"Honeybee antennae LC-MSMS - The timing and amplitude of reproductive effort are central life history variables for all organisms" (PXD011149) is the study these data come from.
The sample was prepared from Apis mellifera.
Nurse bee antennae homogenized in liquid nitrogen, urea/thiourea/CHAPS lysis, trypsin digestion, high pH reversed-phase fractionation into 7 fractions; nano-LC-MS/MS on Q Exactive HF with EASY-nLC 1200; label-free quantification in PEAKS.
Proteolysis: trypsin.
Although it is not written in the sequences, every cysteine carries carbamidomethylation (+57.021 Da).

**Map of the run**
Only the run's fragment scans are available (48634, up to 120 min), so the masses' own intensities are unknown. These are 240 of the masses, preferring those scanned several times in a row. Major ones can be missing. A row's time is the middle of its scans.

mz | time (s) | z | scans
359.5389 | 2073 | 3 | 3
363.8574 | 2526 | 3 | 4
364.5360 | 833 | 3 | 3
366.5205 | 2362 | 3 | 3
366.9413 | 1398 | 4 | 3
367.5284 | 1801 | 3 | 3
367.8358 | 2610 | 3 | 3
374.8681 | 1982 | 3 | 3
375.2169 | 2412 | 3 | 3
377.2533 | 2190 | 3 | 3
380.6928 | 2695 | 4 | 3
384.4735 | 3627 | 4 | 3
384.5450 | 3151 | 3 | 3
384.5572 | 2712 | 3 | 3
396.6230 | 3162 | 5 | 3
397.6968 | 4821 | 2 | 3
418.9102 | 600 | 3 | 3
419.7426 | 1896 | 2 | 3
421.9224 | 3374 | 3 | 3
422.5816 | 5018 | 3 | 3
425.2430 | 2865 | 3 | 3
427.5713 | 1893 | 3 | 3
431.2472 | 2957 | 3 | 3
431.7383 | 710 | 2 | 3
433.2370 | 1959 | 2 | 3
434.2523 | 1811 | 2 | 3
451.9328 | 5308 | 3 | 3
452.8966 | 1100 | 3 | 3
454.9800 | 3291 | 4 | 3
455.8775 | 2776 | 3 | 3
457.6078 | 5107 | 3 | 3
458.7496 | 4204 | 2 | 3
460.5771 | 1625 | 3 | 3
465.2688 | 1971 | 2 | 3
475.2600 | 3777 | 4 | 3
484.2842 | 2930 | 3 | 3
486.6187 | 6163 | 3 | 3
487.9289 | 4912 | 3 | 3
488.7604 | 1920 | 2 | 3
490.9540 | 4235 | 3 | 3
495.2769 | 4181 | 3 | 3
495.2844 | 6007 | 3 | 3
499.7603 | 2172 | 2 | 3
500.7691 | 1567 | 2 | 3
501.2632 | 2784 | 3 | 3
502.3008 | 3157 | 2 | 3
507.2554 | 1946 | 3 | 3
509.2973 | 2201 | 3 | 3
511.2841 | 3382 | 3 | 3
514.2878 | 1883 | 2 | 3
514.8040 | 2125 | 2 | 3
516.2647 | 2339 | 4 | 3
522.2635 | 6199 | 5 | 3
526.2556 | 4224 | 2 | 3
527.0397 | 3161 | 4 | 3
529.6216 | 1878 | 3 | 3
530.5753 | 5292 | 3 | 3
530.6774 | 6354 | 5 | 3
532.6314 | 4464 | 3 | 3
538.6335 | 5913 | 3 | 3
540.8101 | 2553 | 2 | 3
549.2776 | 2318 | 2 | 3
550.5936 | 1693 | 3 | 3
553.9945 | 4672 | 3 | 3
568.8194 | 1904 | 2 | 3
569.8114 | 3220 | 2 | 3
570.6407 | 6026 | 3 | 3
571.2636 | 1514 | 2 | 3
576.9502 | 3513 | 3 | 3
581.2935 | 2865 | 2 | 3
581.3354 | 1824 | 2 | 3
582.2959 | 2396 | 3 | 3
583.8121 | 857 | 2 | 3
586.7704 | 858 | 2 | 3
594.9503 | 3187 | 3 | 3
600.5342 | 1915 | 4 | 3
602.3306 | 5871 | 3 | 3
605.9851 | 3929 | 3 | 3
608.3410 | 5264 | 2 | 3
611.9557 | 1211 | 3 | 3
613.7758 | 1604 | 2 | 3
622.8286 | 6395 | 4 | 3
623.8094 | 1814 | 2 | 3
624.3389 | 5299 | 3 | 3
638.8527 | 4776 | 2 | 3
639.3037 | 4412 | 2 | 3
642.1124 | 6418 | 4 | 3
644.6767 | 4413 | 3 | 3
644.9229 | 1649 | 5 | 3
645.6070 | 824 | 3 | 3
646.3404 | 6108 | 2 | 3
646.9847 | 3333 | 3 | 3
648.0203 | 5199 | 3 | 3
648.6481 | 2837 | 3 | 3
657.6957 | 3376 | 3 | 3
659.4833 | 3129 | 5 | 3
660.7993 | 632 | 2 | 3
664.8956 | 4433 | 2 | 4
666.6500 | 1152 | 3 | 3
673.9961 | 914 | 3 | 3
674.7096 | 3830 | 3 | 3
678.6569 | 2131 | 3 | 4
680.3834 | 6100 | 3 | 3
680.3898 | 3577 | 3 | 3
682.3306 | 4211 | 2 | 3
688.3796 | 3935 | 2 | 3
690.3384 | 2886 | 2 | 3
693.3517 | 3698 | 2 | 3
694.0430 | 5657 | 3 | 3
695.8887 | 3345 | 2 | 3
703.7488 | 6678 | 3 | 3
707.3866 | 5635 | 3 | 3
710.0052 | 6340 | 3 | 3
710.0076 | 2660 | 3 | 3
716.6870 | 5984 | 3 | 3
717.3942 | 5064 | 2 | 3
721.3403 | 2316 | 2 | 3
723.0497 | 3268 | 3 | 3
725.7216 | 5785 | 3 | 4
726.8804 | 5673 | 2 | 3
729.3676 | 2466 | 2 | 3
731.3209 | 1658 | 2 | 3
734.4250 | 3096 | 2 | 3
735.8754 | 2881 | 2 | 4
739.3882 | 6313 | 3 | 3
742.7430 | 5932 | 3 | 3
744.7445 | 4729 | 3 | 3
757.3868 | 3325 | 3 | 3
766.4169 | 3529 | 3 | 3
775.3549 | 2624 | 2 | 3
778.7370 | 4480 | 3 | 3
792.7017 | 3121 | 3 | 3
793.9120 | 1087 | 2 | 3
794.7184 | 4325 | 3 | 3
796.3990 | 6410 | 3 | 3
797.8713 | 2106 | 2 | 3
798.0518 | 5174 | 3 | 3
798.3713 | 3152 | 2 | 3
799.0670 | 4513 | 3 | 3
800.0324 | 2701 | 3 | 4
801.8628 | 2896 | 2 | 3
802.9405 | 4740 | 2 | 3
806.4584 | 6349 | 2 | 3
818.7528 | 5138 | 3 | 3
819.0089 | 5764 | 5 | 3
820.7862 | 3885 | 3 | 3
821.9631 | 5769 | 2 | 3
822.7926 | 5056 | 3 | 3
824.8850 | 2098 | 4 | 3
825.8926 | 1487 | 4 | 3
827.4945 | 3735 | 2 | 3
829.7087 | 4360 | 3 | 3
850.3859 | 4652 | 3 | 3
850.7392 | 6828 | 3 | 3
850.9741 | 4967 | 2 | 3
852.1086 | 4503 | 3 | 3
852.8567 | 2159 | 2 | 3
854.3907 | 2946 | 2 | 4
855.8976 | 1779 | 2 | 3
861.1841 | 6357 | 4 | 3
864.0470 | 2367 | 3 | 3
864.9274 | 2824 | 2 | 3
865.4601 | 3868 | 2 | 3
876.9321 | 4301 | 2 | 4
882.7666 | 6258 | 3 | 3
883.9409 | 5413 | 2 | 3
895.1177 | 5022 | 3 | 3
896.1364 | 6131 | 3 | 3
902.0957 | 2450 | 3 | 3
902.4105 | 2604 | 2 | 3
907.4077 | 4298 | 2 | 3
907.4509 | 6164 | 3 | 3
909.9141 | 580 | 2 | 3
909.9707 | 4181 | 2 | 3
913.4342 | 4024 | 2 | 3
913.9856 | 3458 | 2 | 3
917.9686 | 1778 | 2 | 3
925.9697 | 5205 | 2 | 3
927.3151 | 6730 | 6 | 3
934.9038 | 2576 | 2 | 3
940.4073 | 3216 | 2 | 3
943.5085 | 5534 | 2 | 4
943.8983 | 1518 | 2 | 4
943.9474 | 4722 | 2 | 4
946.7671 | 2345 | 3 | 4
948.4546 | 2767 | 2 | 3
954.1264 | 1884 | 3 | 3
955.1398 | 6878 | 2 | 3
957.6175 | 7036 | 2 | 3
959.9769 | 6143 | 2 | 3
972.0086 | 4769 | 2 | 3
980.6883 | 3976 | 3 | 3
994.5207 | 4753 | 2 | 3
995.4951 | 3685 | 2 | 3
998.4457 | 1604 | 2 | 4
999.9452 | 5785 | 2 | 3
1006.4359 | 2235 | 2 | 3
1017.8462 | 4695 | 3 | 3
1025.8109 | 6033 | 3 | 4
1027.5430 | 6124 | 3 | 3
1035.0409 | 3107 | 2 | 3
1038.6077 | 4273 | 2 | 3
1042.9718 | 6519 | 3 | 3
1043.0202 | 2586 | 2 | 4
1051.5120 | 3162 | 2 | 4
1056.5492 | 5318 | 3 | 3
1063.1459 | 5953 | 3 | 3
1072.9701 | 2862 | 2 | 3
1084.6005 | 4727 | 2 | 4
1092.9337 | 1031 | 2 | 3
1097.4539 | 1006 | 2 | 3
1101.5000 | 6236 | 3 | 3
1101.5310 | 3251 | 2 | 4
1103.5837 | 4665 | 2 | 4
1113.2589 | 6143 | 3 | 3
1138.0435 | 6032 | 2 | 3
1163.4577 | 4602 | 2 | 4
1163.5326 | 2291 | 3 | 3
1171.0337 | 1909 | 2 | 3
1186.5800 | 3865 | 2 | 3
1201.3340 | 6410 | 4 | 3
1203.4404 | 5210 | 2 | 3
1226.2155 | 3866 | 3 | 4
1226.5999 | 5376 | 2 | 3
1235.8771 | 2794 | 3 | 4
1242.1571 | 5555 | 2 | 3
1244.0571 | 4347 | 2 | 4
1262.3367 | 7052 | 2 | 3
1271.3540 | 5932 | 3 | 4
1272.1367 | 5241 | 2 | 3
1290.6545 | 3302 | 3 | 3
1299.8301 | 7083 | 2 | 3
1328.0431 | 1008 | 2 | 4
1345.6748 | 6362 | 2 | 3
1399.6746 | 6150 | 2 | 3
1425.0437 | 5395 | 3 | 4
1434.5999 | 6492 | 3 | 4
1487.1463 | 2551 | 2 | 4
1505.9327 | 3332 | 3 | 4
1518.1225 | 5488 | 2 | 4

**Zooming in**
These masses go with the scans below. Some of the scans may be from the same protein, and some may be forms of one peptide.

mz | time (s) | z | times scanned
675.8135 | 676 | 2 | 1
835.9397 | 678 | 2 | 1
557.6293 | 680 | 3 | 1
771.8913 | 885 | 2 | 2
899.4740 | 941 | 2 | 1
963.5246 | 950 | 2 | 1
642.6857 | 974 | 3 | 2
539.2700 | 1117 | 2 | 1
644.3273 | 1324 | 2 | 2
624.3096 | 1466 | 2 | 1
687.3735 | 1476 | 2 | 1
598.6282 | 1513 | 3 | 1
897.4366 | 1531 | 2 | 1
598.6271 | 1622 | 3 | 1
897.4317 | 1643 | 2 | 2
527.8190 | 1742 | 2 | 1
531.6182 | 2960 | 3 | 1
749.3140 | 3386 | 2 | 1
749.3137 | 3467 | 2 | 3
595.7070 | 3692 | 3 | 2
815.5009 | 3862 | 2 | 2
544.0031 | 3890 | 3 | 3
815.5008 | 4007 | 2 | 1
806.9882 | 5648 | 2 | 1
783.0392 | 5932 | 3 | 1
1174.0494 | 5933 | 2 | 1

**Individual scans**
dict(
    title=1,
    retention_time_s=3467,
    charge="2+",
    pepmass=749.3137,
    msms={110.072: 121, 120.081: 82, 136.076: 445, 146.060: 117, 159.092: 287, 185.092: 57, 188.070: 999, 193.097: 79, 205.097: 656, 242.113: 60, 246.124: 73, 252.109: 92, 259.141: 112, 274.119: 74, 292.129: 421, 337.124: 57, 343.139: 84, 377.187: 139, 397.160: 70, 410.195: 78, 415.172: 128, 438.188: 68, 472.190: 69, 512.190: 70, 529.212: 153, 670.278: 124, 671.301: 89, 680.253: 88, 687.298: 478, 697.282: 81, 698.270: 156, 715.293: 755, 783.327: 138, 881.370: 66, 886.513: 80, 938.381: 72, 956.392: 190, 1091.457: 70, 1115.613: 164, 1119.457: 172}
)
Call: YNHGGWPSGYSSW 99%
From: Tetra-peptide repeat homeobox protein 1 (100578625, A0A7M7GBH3)
Ions assigned: 205.097 y1, 292.129 y2, 783.327 y7, 415.172 b3, 472.190 b4, 529.212 b5, 715.293 b6, 956.392 b9, 1119.457 b10, 274.119 y2-H2O, 397.160 b3-H2O, 512.190 b5-NH3, 697.282 b6-H2O, 698.270 b6-NH3, 881.370 b8-H2O, 938.381 b9-H2O, 687.298 a6, 1091.457 a10, 185.092 internal-PS, 242.113 internal-PSG, 252.109 internal-NH, 438.188 internal-HGGW, 110.072 immonium H, 136.076 immonium Y, 159.092 immonium W

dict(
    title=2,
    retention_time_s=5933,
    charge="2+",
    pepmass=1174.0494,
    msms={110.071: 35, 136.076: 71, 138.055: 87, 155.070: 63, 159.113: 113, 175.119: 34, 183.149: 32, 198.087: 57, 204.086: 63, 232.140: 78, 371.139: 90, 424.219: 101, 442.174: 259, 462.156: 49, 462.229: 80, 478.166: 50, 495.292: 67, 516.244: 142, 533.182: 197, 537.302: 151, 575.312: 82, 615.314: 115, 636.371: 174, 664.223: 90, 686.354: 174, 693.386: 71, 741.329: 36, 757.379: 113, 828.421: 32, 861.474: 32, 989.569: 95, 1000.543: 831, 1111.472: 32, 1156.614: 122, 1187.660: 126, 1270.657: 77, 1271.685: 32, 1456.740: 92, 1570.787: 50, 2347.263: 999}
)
Call: (+42.01)-MQCAMLNWNGVPTQVITEGR 99%
From: Lipid droplet-associated hydrolase (LOC413311, A0A7M7LPW2)
Ions assigned: 175.119 y1, 232.140 y2, 462.229 y4, 575.312 y5, 1000.543 y9, 1156.614 y11, 1270.657 y12, 1456.740 y13, 1570.787 y14, 533.182 b4, 664.223 b5

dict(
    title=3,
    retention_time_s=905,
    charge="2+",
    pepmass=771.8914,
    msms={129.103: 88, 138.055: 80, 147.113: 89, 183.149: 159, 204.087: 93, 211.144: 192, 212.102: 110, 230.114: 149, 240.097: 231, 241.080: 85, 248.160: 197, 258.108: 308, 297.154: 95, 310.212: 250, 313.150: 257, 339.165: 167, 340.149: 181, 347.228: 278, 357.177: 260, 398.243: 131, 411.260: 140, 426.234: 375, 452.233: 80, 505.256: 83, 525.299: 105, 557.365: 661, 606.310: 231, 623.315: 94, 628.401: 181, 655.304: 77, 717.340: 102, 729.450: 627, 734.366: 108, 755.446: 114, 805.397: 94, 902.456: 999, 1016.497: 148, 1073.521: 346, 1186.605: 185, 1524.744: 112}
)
Call: QEVLGNPAQTEQTK 99%
From: Neuromodulin isoform X1 (LOC552020, A0A7M7LQS4)
Ions assigned: 147.113 y1, 248.160 y2, 505.256 y4, 606.310 y5, 734.366 y6, 805.397 y7, 902.456 y8, 1016.497 y9, 1073.521 y10, 1186.605 y11, 258.108 b2, 357.177 b3, 129.103 y1-H2O, 717.340 y6-NH3, 240.097 b2-H2O, 241.080 b2-NH3, 339.165 b3-H2O, 340.149 b3-NH3, 623.315 b6-H2O, 230.114 a2, 212.102 internal-NP, 297.154 internal-PAQ, 655.304 internal-PAQTEQ

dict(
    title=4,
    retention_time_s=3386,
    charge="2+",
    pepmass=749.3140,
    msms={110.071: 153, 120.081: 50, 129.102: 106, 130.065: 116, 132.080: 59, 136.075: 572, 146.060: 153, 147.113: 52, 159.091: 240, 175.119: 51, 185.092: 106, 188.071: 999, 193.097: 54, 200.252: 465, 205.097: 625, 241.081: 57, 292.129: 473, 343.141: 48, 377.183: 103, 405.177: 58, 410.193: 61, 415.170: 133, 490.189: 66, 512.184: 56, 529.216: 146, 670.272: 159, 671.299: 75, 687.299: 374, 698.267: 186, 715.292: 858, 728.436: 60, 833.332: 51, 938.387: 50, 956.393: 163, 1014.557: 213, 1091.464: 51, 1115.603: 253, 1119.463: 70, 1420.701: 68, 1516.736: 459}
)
The same precursor as scan 1. Shared peaks include scan 1's b3, b5, b6, b9, b10, y1 and y2.
Call: YNHGGWPSGYSSW 99%
From: Tetra-peptide repeat homeobox protein 1 (100578625, A0A7M7GBH3)
Ions assigned: 205.097 y1, 292.129 y2, 415.170 b3, 529.216 b5, 715.292 b6, 956.393 b9, 1119.463 b10, 512.184 b5-NH3, 698.267 b6-NH3, 938.387 b9-H2O, 687.299 a6, 1091.464 a10, 185.092 internal-PS, 405.177 internal-PSGY, 110.071 immonium H, 136.075 immonium Y, 159.091 immonium W

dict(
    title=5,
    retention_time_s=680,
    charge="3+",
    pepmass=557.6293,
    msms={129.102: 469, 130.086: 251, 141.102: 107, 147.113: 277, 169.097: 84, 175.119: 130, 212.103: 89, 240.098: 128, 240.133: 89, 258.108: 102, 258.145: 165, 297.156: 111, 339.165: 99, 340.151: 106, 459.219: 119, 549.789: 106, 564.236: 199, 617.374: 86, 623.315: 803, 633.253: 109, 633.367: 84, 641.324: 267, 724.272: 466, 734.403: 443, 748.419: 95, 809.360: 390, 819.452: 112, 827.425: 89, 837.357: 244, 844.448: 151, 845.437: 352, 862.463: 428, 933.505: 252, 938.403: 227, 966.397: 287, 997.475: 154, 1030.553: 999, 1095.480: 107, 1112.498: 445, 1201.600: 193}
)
Against scan 3, this peptide measures about 128.10 Da heavier. Recurring here: scan 3's b2 and y1. Shifted by that mass: scan 3's y5 to 734.403 (y6 here), y6 to 862.463 (y7 here), y7 to 933.505 (y8 here), y8 to 1030.553 (y9 here).
Call: QEVLGNPAQTEQTKK 99%
From: Neuromodulin isoform X1 (LOC552020, A0A7M7LQS4)
Ions assigned: 147.113 y1, 734.403 y6, 862.463 y7, 933.505 y8, 1030.553 y9, 258.108 b2, 641.324 b6, 129.102 y1-H2O, 130.086 y1-NH3, 844.448 y7-H2O, 845.437 y7-NH3, 240.098 b2-H2O, 339.165 b3-H2O, 340.151 b3-NH3, 623.315 b6-H2O, 141.102 internal-PA-CO, 169.097 internal-PA, 212.103 internal-NP, 297.156 internal-PAQ

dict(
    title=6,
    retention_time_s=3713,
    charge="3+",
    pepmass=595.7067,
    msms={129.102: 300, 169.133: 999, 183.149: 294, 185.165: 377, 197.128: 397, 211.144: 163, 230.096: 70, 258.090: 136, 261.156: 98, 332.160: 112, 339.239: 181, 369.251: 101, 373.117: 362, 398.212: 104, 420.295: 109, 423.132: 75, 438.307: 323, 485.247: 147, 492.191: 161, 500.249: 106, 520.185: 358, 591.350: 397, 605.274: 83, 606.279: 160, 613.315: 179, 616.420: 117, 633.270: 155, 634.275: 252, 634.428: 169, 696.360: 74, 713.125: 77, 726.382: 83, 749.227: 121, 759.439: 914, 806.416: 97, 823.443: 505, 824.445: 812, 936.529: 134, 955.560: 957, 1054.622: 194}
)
Call: PVPVPIKVPVPAPYAIK 85%
From: Tetra-peptide repeat homeobox protein 1 (100578625, A0A7M7GBH3)
Ions assigned: 591.350 y5, 759.439 y7, 955.560 y9, 1054.622 y10, 197.128 b2, 129.102 y1-H2O, 169.133 a2, 332.160 internal-APY, 339.239 internal-PIK, 438.307 internal-VPIK, 500.249 internal-PAPYA, 634.428 internal-PVPIKV

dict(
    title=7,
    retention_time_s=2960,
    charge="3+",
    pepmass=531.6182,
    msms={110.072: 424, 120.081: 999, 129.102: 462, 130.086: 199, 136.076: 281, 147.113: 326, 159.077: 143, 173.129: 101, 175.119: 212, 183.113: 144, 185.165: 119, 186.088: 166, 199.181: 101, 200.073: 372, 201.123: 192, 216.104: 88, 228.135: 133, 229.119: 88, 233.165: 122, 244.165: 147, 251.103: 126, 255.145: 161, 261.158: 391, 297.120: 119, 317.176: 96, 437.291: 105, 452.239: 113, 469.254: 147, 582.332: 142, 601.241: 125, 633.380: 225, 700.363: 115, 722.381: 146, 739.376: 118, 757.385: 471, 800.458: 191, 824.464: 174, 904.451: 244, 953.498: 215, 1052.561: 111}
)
Call: INQGQVEELINHAK 99%
From: NADH dehydrogenase [ubiquinone] 1 alpha subcomplex subunit 5 (LOC413014, A0A7M7R6E2)
Ions assigned: 147.113 y1, 469.254 y4, 582.332 y5, 824.464 y7, 953.498 y8, 1052.561 y9, 228.135 b2, 129.102 y1-H2O, 130.086 y1-NH3, 201.123 y2-NH3, 110.072 immonium H

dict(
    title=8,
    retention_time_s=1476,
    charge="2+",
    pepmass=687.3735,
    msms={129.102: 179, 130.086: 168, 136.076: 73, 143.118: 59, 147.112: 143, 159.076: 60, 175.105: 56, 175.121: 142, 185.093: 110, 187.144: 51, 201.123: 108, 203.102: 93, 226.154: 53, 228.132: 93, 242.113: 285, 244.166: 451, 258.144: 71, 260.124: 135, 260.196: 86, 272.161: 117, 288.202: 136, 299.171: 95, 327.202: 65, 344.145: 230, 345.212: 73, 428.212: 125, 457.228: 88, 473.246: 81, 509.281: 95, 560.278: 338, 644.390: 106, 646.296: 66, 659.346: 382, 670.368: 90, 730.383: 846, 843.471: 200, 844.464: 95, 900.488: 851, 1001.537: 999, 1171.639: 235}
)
Call: TTGLTGLAVSSNPR 99%
From: NADH dehydrogenase [ubiquinone] 1 alpha subcomplex subunit 5 (LOC413014, A0A7M7R6E2)
Ions assigned: 175.121 y1, 473.246 y4, 560.278 y5, 659.346 y6, 730.383 y7, 843.471 y8, 900.488 y9, 1001.537 y10, 1171.639 y12, 203.102 b2, 260.124 b3, 185.093 b2-H2O, 242.113 b3-H2O, 175.105 a2, 159.076 internal-TG, 258.144 internal-AVS, 272.161 internal-TGL

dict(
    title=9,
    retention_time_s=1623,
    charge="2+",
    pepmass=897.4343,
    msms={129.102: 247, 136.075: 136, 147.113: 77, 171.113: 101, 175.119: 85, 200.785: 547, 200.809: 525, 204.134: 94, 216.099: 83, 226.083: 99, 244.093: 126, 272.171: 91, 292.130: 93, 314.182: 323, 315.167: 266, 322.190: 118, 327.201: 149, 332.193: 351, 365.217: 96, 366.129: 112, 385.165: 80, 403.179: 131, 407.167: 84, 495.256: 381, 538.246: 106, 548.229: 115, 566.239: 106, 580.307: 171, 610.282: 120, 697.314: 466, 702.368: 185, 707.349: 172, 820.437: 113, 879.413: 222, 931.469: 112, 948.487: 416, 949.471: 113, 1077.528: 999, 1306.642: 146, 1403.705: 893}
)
Call: SSSEPTKEQLQQEFR 99%
From: Neuromodulin isoform X1 (LOC552020, A0A7M7LQS4)
Ions assigned: 175.119 y1, 322.190 y2, 707.349 y5, 820.437 y6, 948.487 y7, 1077.528 y8, 1403.705 y11, 702.368 y11^2, 931.469 y7-NH3, 244.093 b3-H2O, 327.201 internal-PTK

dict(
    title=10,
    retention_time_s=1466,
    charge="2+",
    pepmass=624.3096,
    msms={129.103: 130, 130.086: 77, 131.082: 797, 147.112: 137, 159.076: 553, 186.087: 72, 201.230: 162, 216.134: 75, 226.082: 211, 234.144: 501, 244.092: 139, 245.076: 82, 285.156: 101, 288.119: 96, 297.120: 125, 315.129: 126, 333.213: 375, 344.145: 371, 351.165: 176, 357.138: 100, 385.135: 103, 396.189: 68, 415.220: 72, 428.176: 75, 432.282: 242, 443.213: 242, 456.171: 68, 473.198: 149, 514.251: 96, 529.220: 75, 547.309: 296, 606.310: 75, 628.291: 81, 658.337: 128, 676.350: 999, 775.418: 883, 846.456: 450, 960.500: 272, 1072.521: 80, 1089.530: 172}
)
Call: SAENAVEDVVSK 99%
From: Neuromodulin isoform X1 (LOC552020, A0A7M7LQS4)
Ions assigned: 147.112 y1, 234.144 y2, 333.213 y3, 432.282 y4, 547.309 y5, 676.350 y6, 775.418 y7, 846.456 y8, 960.500 y9, 159.076 b2, 288.119 b3, 473.198 b5, 129.103 y1-H2O, 130.086 y1-NH3, 216.134 y2-H2O, 658.337 y6-H2O, 415.220 y8-NH3^2, 1072.521 y10-NH3, 385.135 b4-NH3, 456.171 b5-NH3, 131.082 a2, 186.087 internal-NA, 226.082 internal-EN-H2O, 244.092 internal-EN, 245.076 internal-ED, 285.156 internal-NAV, 297.120 internal-AEN-H2O, 315.129 internal-AEN, 344.145 internal-VED, 443.213 internal-VEDV

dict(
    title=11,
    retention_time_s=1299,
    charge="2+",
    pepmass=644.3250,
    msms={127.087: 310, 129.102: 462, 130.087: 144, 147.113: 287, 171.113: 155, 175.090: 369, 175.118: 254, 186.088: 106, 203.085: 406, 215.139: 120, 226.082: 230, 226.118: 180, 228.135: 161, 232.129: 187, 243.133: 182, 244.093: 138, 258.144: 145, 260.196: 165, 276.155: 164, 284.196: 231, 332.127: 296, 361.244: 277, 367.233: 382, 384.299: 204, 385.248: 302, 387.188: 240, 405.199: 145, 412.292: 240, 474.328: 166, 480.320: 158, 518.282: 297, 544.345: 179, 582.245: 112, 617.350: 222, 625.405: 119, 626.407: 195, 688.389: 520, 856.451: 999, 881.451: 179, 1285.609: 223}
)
Call: ENENIAVIEEK 99%
From: NADH dehydrogenase [ubiquinone] 1 alpha subcomplex subunit 5 (LOC413014, A0A7M7R6E2)
Ions assigned: 147.113 y1, 276.155 y2, 405.199 y3, 518.282 y4, 617.350 y5, 688.389 y6, 244.093 b2, 129.102 y1-H2O, 130.087 y1-NH3, 258.144 y2-H2O, 387.188 y3-H2O, 226.082 b2-H2O, 284.196 internal-IAV

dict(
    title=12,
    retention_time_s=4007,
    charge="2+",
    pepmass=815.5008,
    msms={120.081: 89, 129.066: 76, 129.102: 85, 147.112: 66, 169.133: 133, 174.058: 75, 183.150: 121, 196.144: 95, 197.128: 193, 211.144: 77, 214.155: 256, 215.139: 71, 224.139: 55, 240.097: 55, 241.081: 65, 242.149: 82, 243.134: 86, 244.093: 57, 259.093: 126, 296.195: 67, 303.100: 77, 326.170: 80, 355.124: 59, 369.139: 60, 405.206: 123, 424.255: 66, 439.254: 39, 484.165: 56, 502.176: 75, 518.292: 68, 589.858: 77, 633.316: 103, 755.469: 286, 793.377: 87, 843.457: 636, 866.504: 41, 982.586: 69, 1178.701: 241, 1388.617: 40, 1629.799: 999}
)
Call: QIPLPVVQPAVVIEK 90%
From: Tetra-peptide repeat homeobox protein 1 (100578625, A0A7M7GBH3)
Ions assigned: 147.112 y1, 755.469 y7, 982.586 y9, 1178.701 y11, 589.858 y11^2, 242.149 b2, 129.102 y1-H2O, 866.504 y8-NH3, 224.139 b2-H2O, 214.155 a2, 296.195 internal-PVV, 424.255 internal-PVVQ

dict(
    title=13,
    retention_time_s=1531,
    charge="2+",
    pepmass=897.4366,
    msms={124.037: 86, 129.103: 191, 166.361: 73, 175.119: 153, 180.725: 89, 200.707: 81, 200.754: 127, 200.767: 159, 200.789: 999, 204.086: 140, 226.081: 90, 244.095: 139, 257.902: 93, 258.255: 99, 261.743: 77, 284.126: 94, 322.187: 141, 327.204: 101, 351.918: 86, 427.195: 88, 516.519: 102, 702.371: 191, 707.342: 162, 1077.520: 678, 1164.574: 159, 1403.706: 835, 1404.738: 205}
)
Same precursor as scan 9, but 2 min earlier. Recurring here: that scan's y1, y2, y5, y8, y11 and y11^2.
Call: SSSEPTKEQLQQEFR 90%
From: Neuromodulin isoform X1 (LOC552020, A0A7M7LQS4)
Ions assigned: 175.119 y1, 322.187 y2, 707.342 y5, 1077.520 y8, 1403.706 y11, 702.371 y11^2, 244.095 b3-H2O

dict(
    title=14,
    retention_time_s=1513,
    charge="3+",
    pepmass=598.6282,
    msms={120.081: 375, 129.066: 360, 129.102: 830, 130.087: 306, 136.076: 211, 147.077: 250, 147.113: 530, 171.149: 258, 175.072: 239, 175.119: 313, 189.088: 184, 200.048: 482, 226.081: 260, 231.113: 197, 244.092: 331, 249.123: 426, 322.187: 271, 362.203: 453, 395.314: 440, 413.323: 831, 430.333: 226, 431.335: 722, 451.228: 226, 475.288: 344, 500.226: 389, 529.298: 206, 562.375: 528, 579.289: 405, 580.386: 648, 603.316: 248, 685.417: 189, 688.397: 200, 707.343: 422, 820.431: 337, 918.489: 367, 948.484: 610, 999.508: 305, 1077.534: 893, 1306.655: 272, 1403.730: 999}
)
The same neutral mass as scan 13, at another charge and at about the same time. Recurring here: scan 13's y1, y2, y5, y8 and y11.
Call: SSSEPTKEQLQQEFR 99%
From: Neuromodulin isoform X1 (LOC552020, A0A7M7LQS4)
Ions assigned: 175.119 y1, 322.187 y2, 451.228 y3, 579.289 y4, 707.343 y5, 820.431 y6, 948.484 y7, 1077.534 y8, 603.316 y9^2, 1306.655 y10, 1403.730 y11, 175.072 b2, 244.092 b3-H2O, 147.077 a2, 120.081 immonium F

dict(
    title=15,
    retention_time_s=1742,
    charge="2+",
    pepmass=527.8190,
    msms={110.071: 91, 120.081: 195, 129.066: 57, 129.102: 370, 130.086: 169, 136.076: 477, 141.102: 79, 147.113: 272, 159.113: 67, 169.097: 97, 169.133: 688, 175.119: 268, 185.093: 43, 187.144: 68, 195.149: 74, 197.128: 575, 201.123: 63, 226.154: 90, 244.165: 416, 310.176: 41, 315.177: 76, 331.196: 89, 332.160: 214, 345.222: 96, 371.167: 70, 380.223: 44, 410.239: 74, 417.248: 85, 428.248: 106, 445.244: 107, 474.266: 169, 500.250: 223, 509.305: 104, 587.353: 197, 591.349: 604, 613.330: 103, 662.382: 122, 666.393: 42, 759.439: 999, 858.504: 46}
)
Call: VPVPAPYAIK 99%
From: Tetra-peptide repeat homeobox protein 1 (100578625, A0A7M7GBH3)
Ions assigned: 147.113 y1, 591.349 y5, 662.382 y6, 759.439 y7, 380.223 y7^2, 858.504 y8, 197.128 b2, 129.102 y1-H2O, 130.086 y1-NH3, 169.133 a2, 141.102 internal-PA-CO, 169.097 internal-PA, 332.160 internal-APY, 445.244 internal-PYAI, 500.250 internal-PAPYA, 613.330 internal-PAPYAI, 136.076 immonium Y

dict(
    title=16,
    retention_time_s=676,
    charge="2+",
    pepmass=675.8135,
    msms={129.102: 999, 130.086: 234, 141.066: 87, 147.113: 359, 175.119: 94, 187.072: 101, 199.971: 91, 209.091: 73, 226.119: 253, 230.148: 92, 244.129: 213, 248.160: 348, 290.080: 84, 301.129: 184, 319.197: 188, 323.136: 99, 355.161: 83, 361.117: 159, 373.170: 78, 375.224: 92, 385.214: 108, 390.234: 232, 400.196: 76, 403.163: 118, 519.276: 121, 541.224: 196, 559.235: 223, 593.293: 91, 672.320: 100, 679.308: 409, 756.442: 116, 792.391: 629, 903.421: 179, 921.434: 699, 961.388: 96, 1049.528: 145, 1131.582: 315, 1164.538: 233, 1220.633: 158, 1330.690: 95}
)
Call: ADDKELCEAATK 99%
From: Neuromodulin isoform X1 (LOC552020, A0A7M7LQS4)
Ions assigned: 147.113 y1, 248.160 y2, 319.197 y3, 390.234 y4, 519.276 y5, 679.308 y6, 792.391 y7, 921.434 y8, 1049.528 y9, 187.072 b2, 559.235 b5, 672.320 b6, 961.388 b8, 129.102 y1-H2O, 130.086 y1-NH3, 230.148 y2-H2O, 903.421 y8-H2O, 541.224 b5-H2O, 244.129 internal-DK, 290.080 internal-CE, 355.161 internal-DKE-H2O, 361.117 internal-CEA, 373.170 internal-DKE, 403.163 internal-ELC

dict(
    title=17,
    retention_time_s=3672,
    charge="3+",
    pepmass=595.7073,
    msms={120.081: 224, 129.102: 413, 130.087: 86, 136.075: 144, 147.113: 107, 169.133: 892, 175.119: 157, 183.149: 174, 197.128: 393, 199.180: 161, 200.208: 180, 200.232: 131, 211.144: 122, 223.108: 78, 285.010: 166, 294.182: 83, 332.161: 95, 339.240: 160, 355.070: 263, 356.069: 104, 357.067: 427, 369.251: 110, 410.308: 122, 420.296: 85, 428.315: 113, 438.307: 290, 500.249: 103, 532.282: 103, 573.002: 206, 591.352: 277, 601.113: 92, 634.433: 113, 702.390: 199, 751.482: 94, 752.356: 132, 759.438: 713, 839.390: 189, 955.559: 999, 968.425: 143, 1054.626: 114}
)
Same precursor as scan 6. Recurring here: scan 6's b2, y5, y7, y9 and y10.
Call: PVPVPIKVPVPAPYAIK 90%
From: Tetra-peptide repeat homeobox protein 1 (100578625, A0A7M7GBH3)
Ions assigned: 147.113 y1, 591.352 y5, 759.438 y7, 955.559 y9, 1054.626 y10, 197.128 b2, 294.182 b3, 129.102 y1-H2O, 130.087 y1-NH3, 169.133 a2, 183.149 internal-PI-CO, 211.144 internal-PI, 332.161 internal-APY, 339.240 internal-PIK, 438.307 internal-VPIK, 500.249 internal-PAPYA, 136.075 immonium Y

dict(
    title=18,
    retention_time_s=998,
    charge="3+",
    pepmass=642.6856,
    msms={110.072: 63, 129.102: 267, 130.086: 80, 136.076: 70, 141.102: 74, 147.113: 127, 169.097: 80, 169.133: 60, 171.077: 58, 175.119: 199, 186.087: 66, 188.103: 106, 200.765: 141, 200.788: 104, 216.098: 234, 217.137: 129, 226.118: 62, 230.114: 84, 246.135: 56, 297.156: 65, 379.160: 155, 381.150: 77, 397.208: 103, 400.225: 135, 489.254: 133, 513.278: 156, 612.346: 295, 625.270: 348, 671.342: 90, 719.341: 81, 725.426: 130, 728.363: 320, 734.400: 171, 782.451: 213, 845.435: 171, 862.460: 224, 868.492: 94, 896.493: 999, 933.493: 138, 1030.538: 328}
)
Relative to scan 5, the neutral mass is about 255.17 Da heavier. The peaks in common include that scan's y1, y6, y7, y8 and y9. Shifted by that mass: that scan's b2 to 513.278 (b4 here), b6 to 896.493 (b8 here).
Call: VRQEVLGNPAQTEQTKK 99%
From: Neuromodulin isoform X1 (LOC552020, A0A7M7LQS4)
Ions assigned: 147.113 y1, 734.400 y6, 862.460 y7, 933.493 y8, 1030.538 y9, 513.278 b4, 612.346 b5, 725.426 b6, 782.451 b7, 896.493 b8, 129.102 y1-H2O, 130.086 y1-NH3, 845.435 y7-NH3, 141.102 internal-PA-CO, 169.097 internal-PA, 230.114 internal-QT, 297.156 internal-PAQ

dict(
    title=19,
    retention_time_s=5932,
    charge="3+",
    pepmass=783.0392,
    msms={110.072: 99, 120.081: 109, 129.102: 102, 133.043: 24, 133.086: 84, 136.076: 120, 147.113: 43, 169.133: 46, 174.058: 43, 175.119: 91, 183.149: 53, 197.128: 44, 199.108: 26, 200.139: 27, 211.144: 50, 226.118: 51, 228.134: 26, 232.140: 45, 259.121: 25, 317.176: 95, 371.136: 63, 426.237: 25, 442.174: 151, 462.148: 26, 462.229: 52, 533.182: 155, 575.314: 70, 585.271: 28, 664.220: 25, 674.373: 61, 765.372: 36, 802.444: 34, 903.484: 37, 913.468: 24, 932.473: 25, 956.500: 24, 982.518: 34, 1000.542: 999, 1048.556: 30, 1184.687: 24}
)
The same neutral mass as scan 2, in a different charge state and at about the same time. The peaks in common include scan 2's b4, b5, y1, y2, y4, y5 and y9.
Call: (+42.01)-MQCAMLNWNGVPTQVITEGR 99%
From: Lipid droplet-associated hydrolase (LOC413311, A0A7M7LPW2)
Ions assigned: 175.119 y1, 232.140 y2, 462.229 y4, 575.314 y5, 674.373 y6, 802.444 y7, 903.484 y8, 1000.542 y9, 174.058 b1, 462.148 b3, 533.182 b4, 664.220 b5, 982.518 y9-H2O, 169.133 internal-VP-CO, 197.128 internal-VP, 199.108 internal-PT, 200.139 internal-LN-CO, 228.134 internal-LN, 426.237 internal-VPTQ, 133.043 immonium C(cam)

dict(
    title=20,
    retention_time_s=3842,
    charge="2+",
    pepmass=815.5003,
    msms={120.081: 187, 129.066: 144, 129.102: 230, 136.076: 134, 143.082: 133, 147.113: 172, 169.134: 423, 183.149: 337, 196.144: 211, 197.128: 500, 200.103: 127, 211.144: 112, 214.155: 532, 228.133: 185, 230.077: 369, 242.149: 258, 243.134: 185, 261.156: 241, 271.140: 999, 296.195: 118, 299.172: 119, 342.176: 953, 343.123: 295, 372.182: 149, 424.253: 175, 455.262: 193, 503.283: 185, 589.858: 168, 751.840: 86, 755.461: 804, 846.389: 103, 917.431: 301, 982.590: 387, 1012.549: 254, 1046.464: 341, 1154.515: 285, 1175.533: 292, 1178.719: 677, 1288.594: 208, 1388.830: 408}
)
Same precursor as scan 12, but 3 min earlier. The peaks in common include scan 12's b2, y1, y7, y9, y11 and y11^2.
Call: QIPLPVVQPAVVIEK 90%
From: Tetra-peptide repeat homeobox protein 1 (100578625, A0A7M7GBH3)
Ions assigned: 147.113 y1, 755.461 y7, 982.590 y9, 1178.719 y11, 589.858 y11^2, 1388.830 y13, 242.149 b2, 129.102 y1-H2O, 214.155 a2, 296.195 internal-PVV, 424.253 internal-PVVQ

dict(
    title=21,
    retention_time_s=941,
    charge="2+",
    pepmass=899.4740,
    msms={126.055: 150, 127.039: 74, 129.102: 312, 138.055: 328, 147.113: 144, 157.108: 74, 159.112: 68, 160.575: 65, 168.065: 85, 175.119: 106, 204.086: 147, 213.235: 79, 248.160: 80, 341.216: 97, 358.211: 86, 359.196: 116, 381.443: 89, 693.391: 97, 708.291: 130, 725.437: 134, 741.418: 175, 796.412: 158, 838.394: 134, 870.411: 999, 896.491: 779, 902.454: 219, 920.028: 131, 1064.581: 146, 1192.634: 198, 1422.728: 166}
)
Compared with scan 18, this peptide measures about 128.10 Da lighter. Recurring here: scan 18's b8 and y1. Moved by the same mass: that scan's y9 to 902.454 (y8 here).
Call: VRQEVLGNPAQTEQTK 90%
From: Neuromodulin isoform X1 (LOC552020, A0A7M7LQS4)
Ions assigned: 147.113 y1, 248.160 y2, 902.454 y8, 896.491 b8, 1064.581 b10, 1192.634 b11, 1422.728 b13, 129.102 y1-H2O, 358.211 y3-H2O

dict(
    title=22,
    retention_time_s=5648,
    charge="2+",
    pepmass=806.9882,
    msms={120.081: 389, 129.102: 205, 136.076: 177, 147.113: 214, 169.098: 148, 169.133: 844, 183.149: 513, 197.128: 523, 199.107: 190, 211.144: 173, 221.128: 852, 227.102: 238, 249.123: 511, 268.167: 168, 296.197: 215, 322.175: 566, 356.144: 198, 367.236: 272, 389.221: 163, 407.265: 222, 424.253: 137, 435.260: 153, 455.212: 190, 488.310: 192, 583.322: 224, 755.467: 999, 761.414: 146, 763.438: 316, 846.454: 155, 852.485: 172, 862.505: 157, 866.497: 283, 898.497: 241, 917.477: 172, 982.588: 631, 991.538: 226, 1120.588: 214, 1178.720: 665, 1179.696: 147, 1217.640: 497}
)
Relative to scan 20, the neutral mass is about 17.02 Da lighter. The peaks in common include that scan's y1, y7, y9 and y11.
Call: (-17.03)-QIPLPVVQPAVVIEK 90%
From: Tetra-peptide repeat homeobox protein 1 (100578625, A0A7M7GBH3)
Ions assigned: 147.113 y1, 488.310 y4, 755.467 y7, 982.588 y9, 1178.720 y11, 322.175 b3, 435.260 b4, 129.102 y1-H2O, 866.497 y8-NH3, 197.128 a2, 407.265 a4, 268.167 internal-PAV, 296.197 internal-PVV, 367.236 internal-PAVV, 424.253 internal-PVVQ

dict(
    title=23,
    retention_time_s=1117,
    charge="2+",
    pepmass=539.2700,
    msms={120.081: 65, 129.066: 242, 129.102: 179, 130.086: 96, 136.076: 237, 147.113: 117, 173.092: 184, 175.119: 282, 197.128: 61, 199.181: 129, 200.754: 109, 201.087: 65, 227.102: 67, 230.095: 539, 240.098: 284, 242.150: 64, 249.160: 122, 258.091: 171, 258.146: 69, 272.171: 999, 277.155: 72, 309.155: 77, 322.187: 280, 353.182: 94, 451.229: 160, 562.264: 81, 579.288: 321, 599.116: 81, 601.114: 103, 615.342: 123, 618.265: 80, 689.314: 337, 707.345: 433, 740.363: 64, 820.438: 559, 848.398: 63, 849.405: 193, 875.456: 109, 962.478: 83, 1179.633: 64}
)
Relative to scan 9, this peptide measures about 716.33 Da lighter. Recurring here: scan 9's y1, y2 and y5.
Call: EQLQQEFR 99%
From: Neuromodulin isoform X1 (LOC552020, A0A7M7LQS4)
Ions assigned: 175.119 y1, 322.187 y2, 451.229 y3, 579.288 y4, 707.345 y5, 562.264 y4-NH3, 240.098 b2-H2O, 353.182 b3-H2O, 120.081 immonium F

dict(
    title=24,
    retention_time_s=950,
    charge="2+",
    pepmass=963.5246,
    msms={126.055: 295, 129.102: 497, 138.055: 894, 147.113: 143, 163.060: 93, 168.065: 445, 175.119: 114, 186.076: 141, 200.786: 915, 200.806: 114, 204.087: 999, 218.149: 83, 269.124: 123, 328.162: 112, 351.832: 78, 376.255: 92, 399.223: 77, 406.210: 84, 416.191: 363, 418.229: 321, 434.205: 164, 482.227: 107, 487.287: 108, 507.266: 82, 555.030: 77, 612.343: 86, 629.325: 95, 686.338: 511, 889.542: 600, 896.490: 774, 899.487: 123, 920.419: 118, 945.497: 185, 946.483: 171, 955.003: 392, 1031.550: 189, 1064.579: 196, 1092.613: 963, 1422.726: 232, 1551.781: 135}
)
The same neutral mass as scan 18, at another charge. The peaks in common include that scan's b5, b8 and y1.
Call: VRQEVLGNPAQTEQTKK 90%
From: Neuromodulin isoform X1 (LOC552020, A0A7M7LQS4)
Ions assigned: 147.113 y1, 376.255 y3, 612.343 b5, 896.490 b8, 1064.579 b10, 1422.726 b13, 129.102 y1-H2O, 487.287 y4-NH3, 507.266 y9-NH3^2, 955.003 prec-NH3^2

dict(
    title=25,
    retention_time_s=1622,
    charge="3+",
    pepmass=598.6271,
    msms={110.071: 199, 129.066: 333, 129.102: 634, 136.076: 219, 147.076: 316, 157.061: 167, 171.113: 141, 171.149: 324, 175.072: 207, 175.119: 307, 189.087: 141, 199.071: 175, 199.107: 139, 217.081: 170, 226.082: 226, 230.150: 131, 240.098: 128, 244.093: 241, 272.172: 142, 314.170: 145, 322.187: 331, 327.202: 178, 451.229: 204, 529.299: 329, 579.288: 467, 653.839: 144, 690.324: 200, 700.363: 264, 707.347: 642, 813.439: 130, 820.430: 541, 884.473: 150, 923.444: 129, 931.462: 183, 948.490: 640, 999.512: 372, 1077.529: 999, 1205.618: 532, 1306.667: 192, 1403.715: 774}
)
Same neutral mass as scan 13, at another charge, but 2 min later. The peaks in common include scan 13's y1, y2, y5, y8 and y11.
Call: SSSEPTKEQLQQEFR 99%
From: Neuromodulin isoform X1 (LOC552020, A0A7M7LQS4)
Ions assigned: 175.119 y1, 322.187 y2, 451.229 y3, 579.288 y4, 707.347 y5, 820.430 y6, 948.490 y7, 1077.529 y8, 1205.618 y9, 1306.667 y10, 653.839 y10^2, 1403.715 y11, 175.072 b2, 690.324 y5-NH3, 931.462 y7-NH3, 157.061 b2-H2O, 244.093 b3-H2O, 147.076 a2, 171.113 internal-PT-CO, 189.087 internal-SE-CO, 199.071 internal-SE-H2O, 199.107 internal-PT, 217.081 internal-SE, 230.150 internal-TK, 327.202 internal-PTK

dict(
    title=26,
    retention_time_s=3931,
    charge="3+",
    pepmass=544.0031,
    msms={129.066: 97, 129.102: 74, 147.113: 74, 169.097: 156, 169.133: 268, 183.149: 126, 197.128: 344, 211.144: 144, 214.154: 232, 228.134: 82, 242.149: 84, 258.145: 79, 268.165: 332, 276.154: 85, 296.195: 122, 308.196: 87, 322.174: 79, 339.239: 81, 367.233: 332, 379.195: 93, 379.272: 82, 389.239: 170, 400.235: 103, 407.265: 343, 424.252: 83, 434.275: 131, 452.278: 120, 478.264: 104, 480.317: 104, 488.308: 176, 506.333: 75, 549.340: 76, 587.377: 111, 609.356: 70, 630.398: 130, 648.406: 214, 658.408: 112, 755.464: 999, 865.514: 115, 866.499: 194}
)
The same neutral mass as scan 12, in a different charge state. Shared peaks include that scan's b2, y1 and y7.
Call: QIPLPVVQPAVVIEK 99%
From: Tetra-peptide repeat homeobox protein 1 (100578625, A0A7M7GBH3)
Ions assigned: 147.113 y1, 276.154 y2, 389.239 y3, 488.308 y4, 587.377 y5, 658.408 y6, 755.464 y7, 242.149 b2, 549.340 b5, 648.406 b6, 129.102 y1-H2O, 258.145 y2-H2O, 865.514 y8-H2O, 866.499 y8-NH3, 322.174 b3-NH3, 434.275 b4-H2O, 630.398 b6-H2O, 214.154 a2, 169.097 internal-PA, 169.133 internal-PV-CO, 183.149 internal-IP-CO, 197.128 internal-PV, 211.144 internal-IP, 228.134 internal-VQ, 268.165 internal-PAV, 296.195 internal-PVV, 308.196 internal-PLP, 367.233 internal-PAVV, 407.265 internal-PLPV, 424.252 internal-PVVQ, 480.317 internal-PAVVI, 506.333 internal-PLPVV, 609.356 internal-PAVVIE

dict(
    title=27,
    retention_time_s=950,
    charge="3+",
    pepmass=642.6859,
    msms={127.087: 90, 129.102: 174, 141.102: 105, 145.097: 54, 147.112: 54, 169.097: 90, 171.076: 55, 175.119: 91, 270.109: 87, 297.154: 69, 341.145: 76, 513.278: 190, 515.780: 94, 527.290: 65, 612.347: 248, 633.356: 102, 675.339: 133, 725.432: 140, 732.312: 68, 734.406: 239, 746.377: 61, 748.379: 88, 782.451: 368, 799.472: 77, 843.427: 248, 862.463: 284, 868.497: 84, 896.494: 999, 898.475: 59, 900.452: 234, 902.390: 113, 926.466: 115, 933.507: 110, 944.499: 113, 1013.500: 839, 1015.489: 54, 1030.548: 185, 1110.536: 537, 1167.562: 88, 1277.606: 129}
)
Same precursor as scan 18. The peaks in common include that scan's b6, b7, b8, y1, y6, y7, y8 and y9.
Call: VRQEVLGNPAQTEQTKK 99%
From: Neuromodulin isoform X1 (LOC552020, A0A7M7LQS4)
Ions assigned: 147.112 y1, 633.356 y5, 734.406 y6, 862.463 y7, 933.507 y8, 1030.548 y9, 515.780 y9^2, 513.278 b4, 612.347 b5, 725.432 b6, 782.451 b7, 896.494 b8, 129.102 y1-H2O, 868.497 a8, 141.102 internal-PA-CO, 169.097 internal-PA, 297.154 internal-PAQ

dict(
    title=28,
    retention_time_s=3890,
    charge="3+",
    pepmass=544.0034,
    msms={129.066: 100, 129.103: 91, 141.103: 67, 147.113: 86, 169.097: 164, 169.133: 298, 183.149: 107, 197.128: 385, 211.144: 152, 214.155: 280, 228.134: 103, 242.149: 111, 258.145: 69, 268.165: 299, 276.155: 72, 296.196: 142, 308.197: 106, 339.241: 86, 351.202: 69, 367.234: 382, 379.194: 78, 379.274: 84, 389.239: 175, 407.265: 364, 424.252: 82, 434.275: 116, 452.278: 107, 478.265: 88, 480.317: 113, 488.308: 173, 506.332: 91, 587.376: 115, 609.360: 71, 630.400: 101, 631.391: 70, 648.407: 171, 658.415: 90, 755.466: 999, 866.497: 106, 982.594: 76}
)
The same precursor as scan 26. Shared peaks include that scan's b6, y1, y2, y3, y4, y5, y6 and y7.
Call: QIPLPVVQPAVVIEK 99%
From: Tetra-peptide repeat homeobox protein 1 (100578625, A0A7M7GBH3)
Ions assigned: 147.113 y1, 276.155 y2, 389.239 y3, 488.308 y4, 587.376 y5, 658.415 y6, 755.466 y7, 982.594 y9, 242.149 b2, 648.407 b6, 129.103 y1-H2O, 258.145 y2-H2O, 866.497 y8-NH3, 434.275 b4-H2O, 630.400 b6-H2O, 214.155 a2, 141.103 internal-PA-CO, 169.097 internal-PA, 169.133 internal-PV-CO, 183.149 internal-IP-CO, 197.128 internal-PV, 211.144 internal-IP, 228.134 internal-VQ, 268.165 internal-PAV, 296.196 internal-PVV, 308.197 internal-PLP, 367.234 internal-PAVV, 407.265 internal-PLPV, 480.317 internal-PAVVI, 506.332 internal-PLPVV, 609.360 internal-PAVVIE

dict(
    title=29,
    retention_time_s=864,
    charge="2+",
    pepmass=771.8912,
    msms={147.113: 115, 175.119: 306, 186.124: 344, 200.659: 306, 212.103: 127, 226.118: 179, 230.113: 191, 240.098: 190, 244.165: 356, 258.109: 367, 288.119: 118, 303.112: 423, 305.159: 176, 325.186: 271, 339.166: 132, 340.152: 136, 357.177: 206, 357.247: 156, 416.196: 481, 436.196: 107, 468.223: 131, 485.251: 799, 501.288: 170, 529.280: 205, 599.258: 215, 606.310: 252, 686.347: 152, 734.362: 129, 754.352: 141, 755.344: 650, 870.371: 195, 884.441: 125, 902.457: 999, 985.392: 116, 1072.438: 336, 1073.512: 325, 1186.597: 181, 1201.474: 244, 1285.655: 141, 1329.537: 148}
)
Same precursor as scan 3. The peaks in common include that scan's b2, b3, y1, y5, y6, y8, y10 and y11.
Call: QEVLGNPAQTEQTK 99%
From: Neuromodulin isoform X1 (LOC552020, A0A7M7LQS4)
Ions assigned: 147.113 y1, 606.310 y5, 734.362 y6, 902.457 y8, 1073.512 y10, 1186.597 y11, 258.109 b2, 357.177 b3, 884.441 y8-H2O, 240.098 b2-H2O, 339.166 b3-H2O, 340.152 b3-NH3, 230.113 a2

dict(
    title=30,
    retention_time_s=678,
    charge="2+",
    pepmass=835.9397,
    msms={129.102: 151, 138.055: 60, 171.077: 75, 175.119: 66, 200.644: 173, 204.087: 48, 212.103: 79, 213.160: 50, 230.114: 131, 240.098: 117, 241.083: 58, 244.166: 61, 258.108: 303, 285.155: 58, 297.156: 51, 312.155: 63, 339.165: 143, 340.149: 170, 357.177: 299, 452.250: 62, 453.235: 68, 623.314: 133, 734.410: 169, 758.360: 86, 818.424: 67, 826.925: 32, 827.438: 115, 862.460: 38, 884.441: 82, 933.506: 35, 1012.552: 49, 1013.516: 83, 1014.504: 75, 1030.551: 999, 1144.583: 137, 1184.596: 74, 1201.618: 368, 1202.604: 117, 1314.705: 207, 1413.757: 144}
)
The same neutral mass as scan 5, in a different charge state and at about the same time. The peaks in common include that scan's b2, y6, y7, y8 and y9.
Call: QEVLGNPAQTEQTKK 99%
From: Neuromodulin isoform X1 (LOC552020, A0A7M7LQS4)
Ions assigned: 734.410 y6, 862.460 y7, 933.506 y8, 1030.551 y9, 1144.583 y10, 1201.618 y11, 1314.705 y12, 1413.757 y13, 258.108 b2, 357.177 b3, 129.102 y1-H2O, 1012.552 y9-H2O, 1013.516 y9-NH3, 1184.596 y11-NH3, 240.098 b2-H2O, 241.083 b2-NH3, 339.165 b3-H2O, 340.149 b3-NH3, 452.250 b4-H2O, 453.235 b4-NH3, 623.314 b6-H2O, 230.114 a2, 826.925 prec-H2O^2, 827.438 prec-NH3^2, 212.103 internal-NP, 213.160 internal-VL, 285.155 internal-LGN, 297.156 internal-PAQ

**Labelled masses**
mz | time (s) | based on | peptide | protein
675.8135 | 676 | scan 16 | ADDKELCEAATK | Neuromodulin isoform X1 (A0A7M7LQS4)
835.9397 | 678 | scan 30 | QEVLGNPAQTEQTKK | Neuromodulin isoform X1 (A0A7M7LQS4)
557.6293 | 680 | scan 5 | QEVLGNPAQTEQTKK | Neuromodulin isoform X1 (A0A7M7LQS4)
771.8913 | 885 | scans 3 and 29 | QEVLGNPAQTEQTK | Neuromodulin isoform X1 (A0A7M7LQS4)
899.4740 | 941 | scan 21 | VRQEVLGNPAQTEQTK | Neuromodulin isoform X1 (A0A7M7LQS4)
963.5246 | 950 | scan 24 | VRQEVLGNPAQTEQTKK | Neuromodulin isoform X1 (A0A7M7LQS4)
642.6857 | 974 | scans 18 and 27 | VRQEVLGNPAQTEQTKK | Neuromodulin isoform X1 (A0A7M7LQS4)
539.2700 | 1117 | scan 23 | EQLQQEFR | Neuromodulin isoform X1 (A0A7M7LQS4)
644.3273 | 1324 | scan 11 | ENENIAVIEEK | NADH dehydrogenase [ubiquinone] 1 alpha subcomplex subunit 5 (A0A7M7R6E2)
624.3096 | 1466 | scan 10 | SAENAVEDVVSK | Neuromodulin isoform X1 (A0A7M7LQS4)
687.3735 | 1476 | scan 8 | TTGLTGLAVSSNPR | NADH dehydrogenase [ubiquinone] 1 alpha subcomplex subunit 5 (A0A7M7R6E2)
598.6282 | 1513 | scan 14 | SSSEPTKEQLQQEFR | Neuromodulin isoform X1 (A0A7M7LQS4)
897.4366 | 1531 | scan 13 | SSSEPTKEQLQQEFR | Neuromodulin isoform X1 (A0A7M7LQS4)
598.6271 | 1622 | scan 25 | SSSEPTKEQLQQEFR | Neuromodulin isoform X1 (A0A7M7LQS4)
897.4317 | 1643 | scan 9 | SSSEPTKEQLQQEFR | Neuromodulin isoform X1 (A0A7M7LQS4)
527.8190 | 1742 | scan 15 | VPVPAPYAIK | Tetra-peptide repeat homeobox protein 1 (A0A7M7GBH3)
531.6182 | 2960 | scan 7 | INQGQVEELINHAK | NADH dehydrogenase [ubiquinone] 1 alpha subcomplex subunit 5 (A0A7M7R6E2)
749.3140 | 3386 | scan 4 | YNHGGWPSGYSSW | Tetra-peptide repeat homeobox protein 1 (A0A7M7GBH3)
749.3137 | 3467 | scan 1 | YNHGGWPSGYSSW | Tetra-peptide repeat homeobox protein 1 (A0A7M7GBH3)
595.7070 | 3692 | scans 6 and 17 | PVPVPIKVPVPAPYAIK | Tetra-peptide repeat homeobox protein 1 (A0A7M7GBH3)
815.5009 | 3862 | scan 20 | QIPLPVVQPAVVIEK | Tetra-peptide repeat homeobox protein 1 (A0A7M7GBH3)
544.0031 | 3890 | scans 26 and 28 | QIPLPVVQPAVVIEK | Tetra-peptide repeat homeobox protein 1 (A0A7M7GBH3)
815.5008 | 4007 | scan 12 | QIPLPVVQPAVVIEK | Tetra-peptide repeat homeobox protein 1 (A0A7M7GBH3)
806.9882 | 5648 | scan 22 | (-17.03)-QIPLPVVQPAVVIEK | Tetra-peptide repeat homeobox protein 1 (A0A7M7GBH3)
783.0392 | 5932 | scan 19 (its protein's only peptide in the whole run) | (+42.01)-MQCAMLNWNGVPTQVITEGR | Lipid droplet-associated hydrolase (A0A7M7LPW2) (rests on one peptide)
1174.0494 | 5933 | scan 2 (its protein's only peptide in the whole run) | (+42.01)-MQCAMLNWNGVPTQVITEGR | Lipid droplet-associated hydrolase (A0A7M7LPW2) (rests on one peptide)

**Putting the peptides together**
- Scans 1, 4, 6, 12, 15, 17, 20, 22, 26 and 28: 4 peptides of Tetra-peptide repeat homeobox protein 1 (100578625, A0A7M7GBH3). These scans cover residues 111-127 and 139-166 of its 166 residues.
- Scans 3, 5, 9, 10, 13, 14, 16, 18, 21, 23, 24, 25, 27, 29 and 30: 8 peptides of Neuromodulin isoform X1 (LOC552020, A0A7M7LQS4). These scans cover residues 105-131, 153-164 and 202-218 of its 218 residues.
- Scans 7, 8 and 11: 3 peptides of NADH dehydrogenase [ubiquinone] 1 alpha subcomplex subunit 5 (LOC413014, A0A7M7R6E2). These scans cover residues 8-21 and 61-85 of its 118 residues.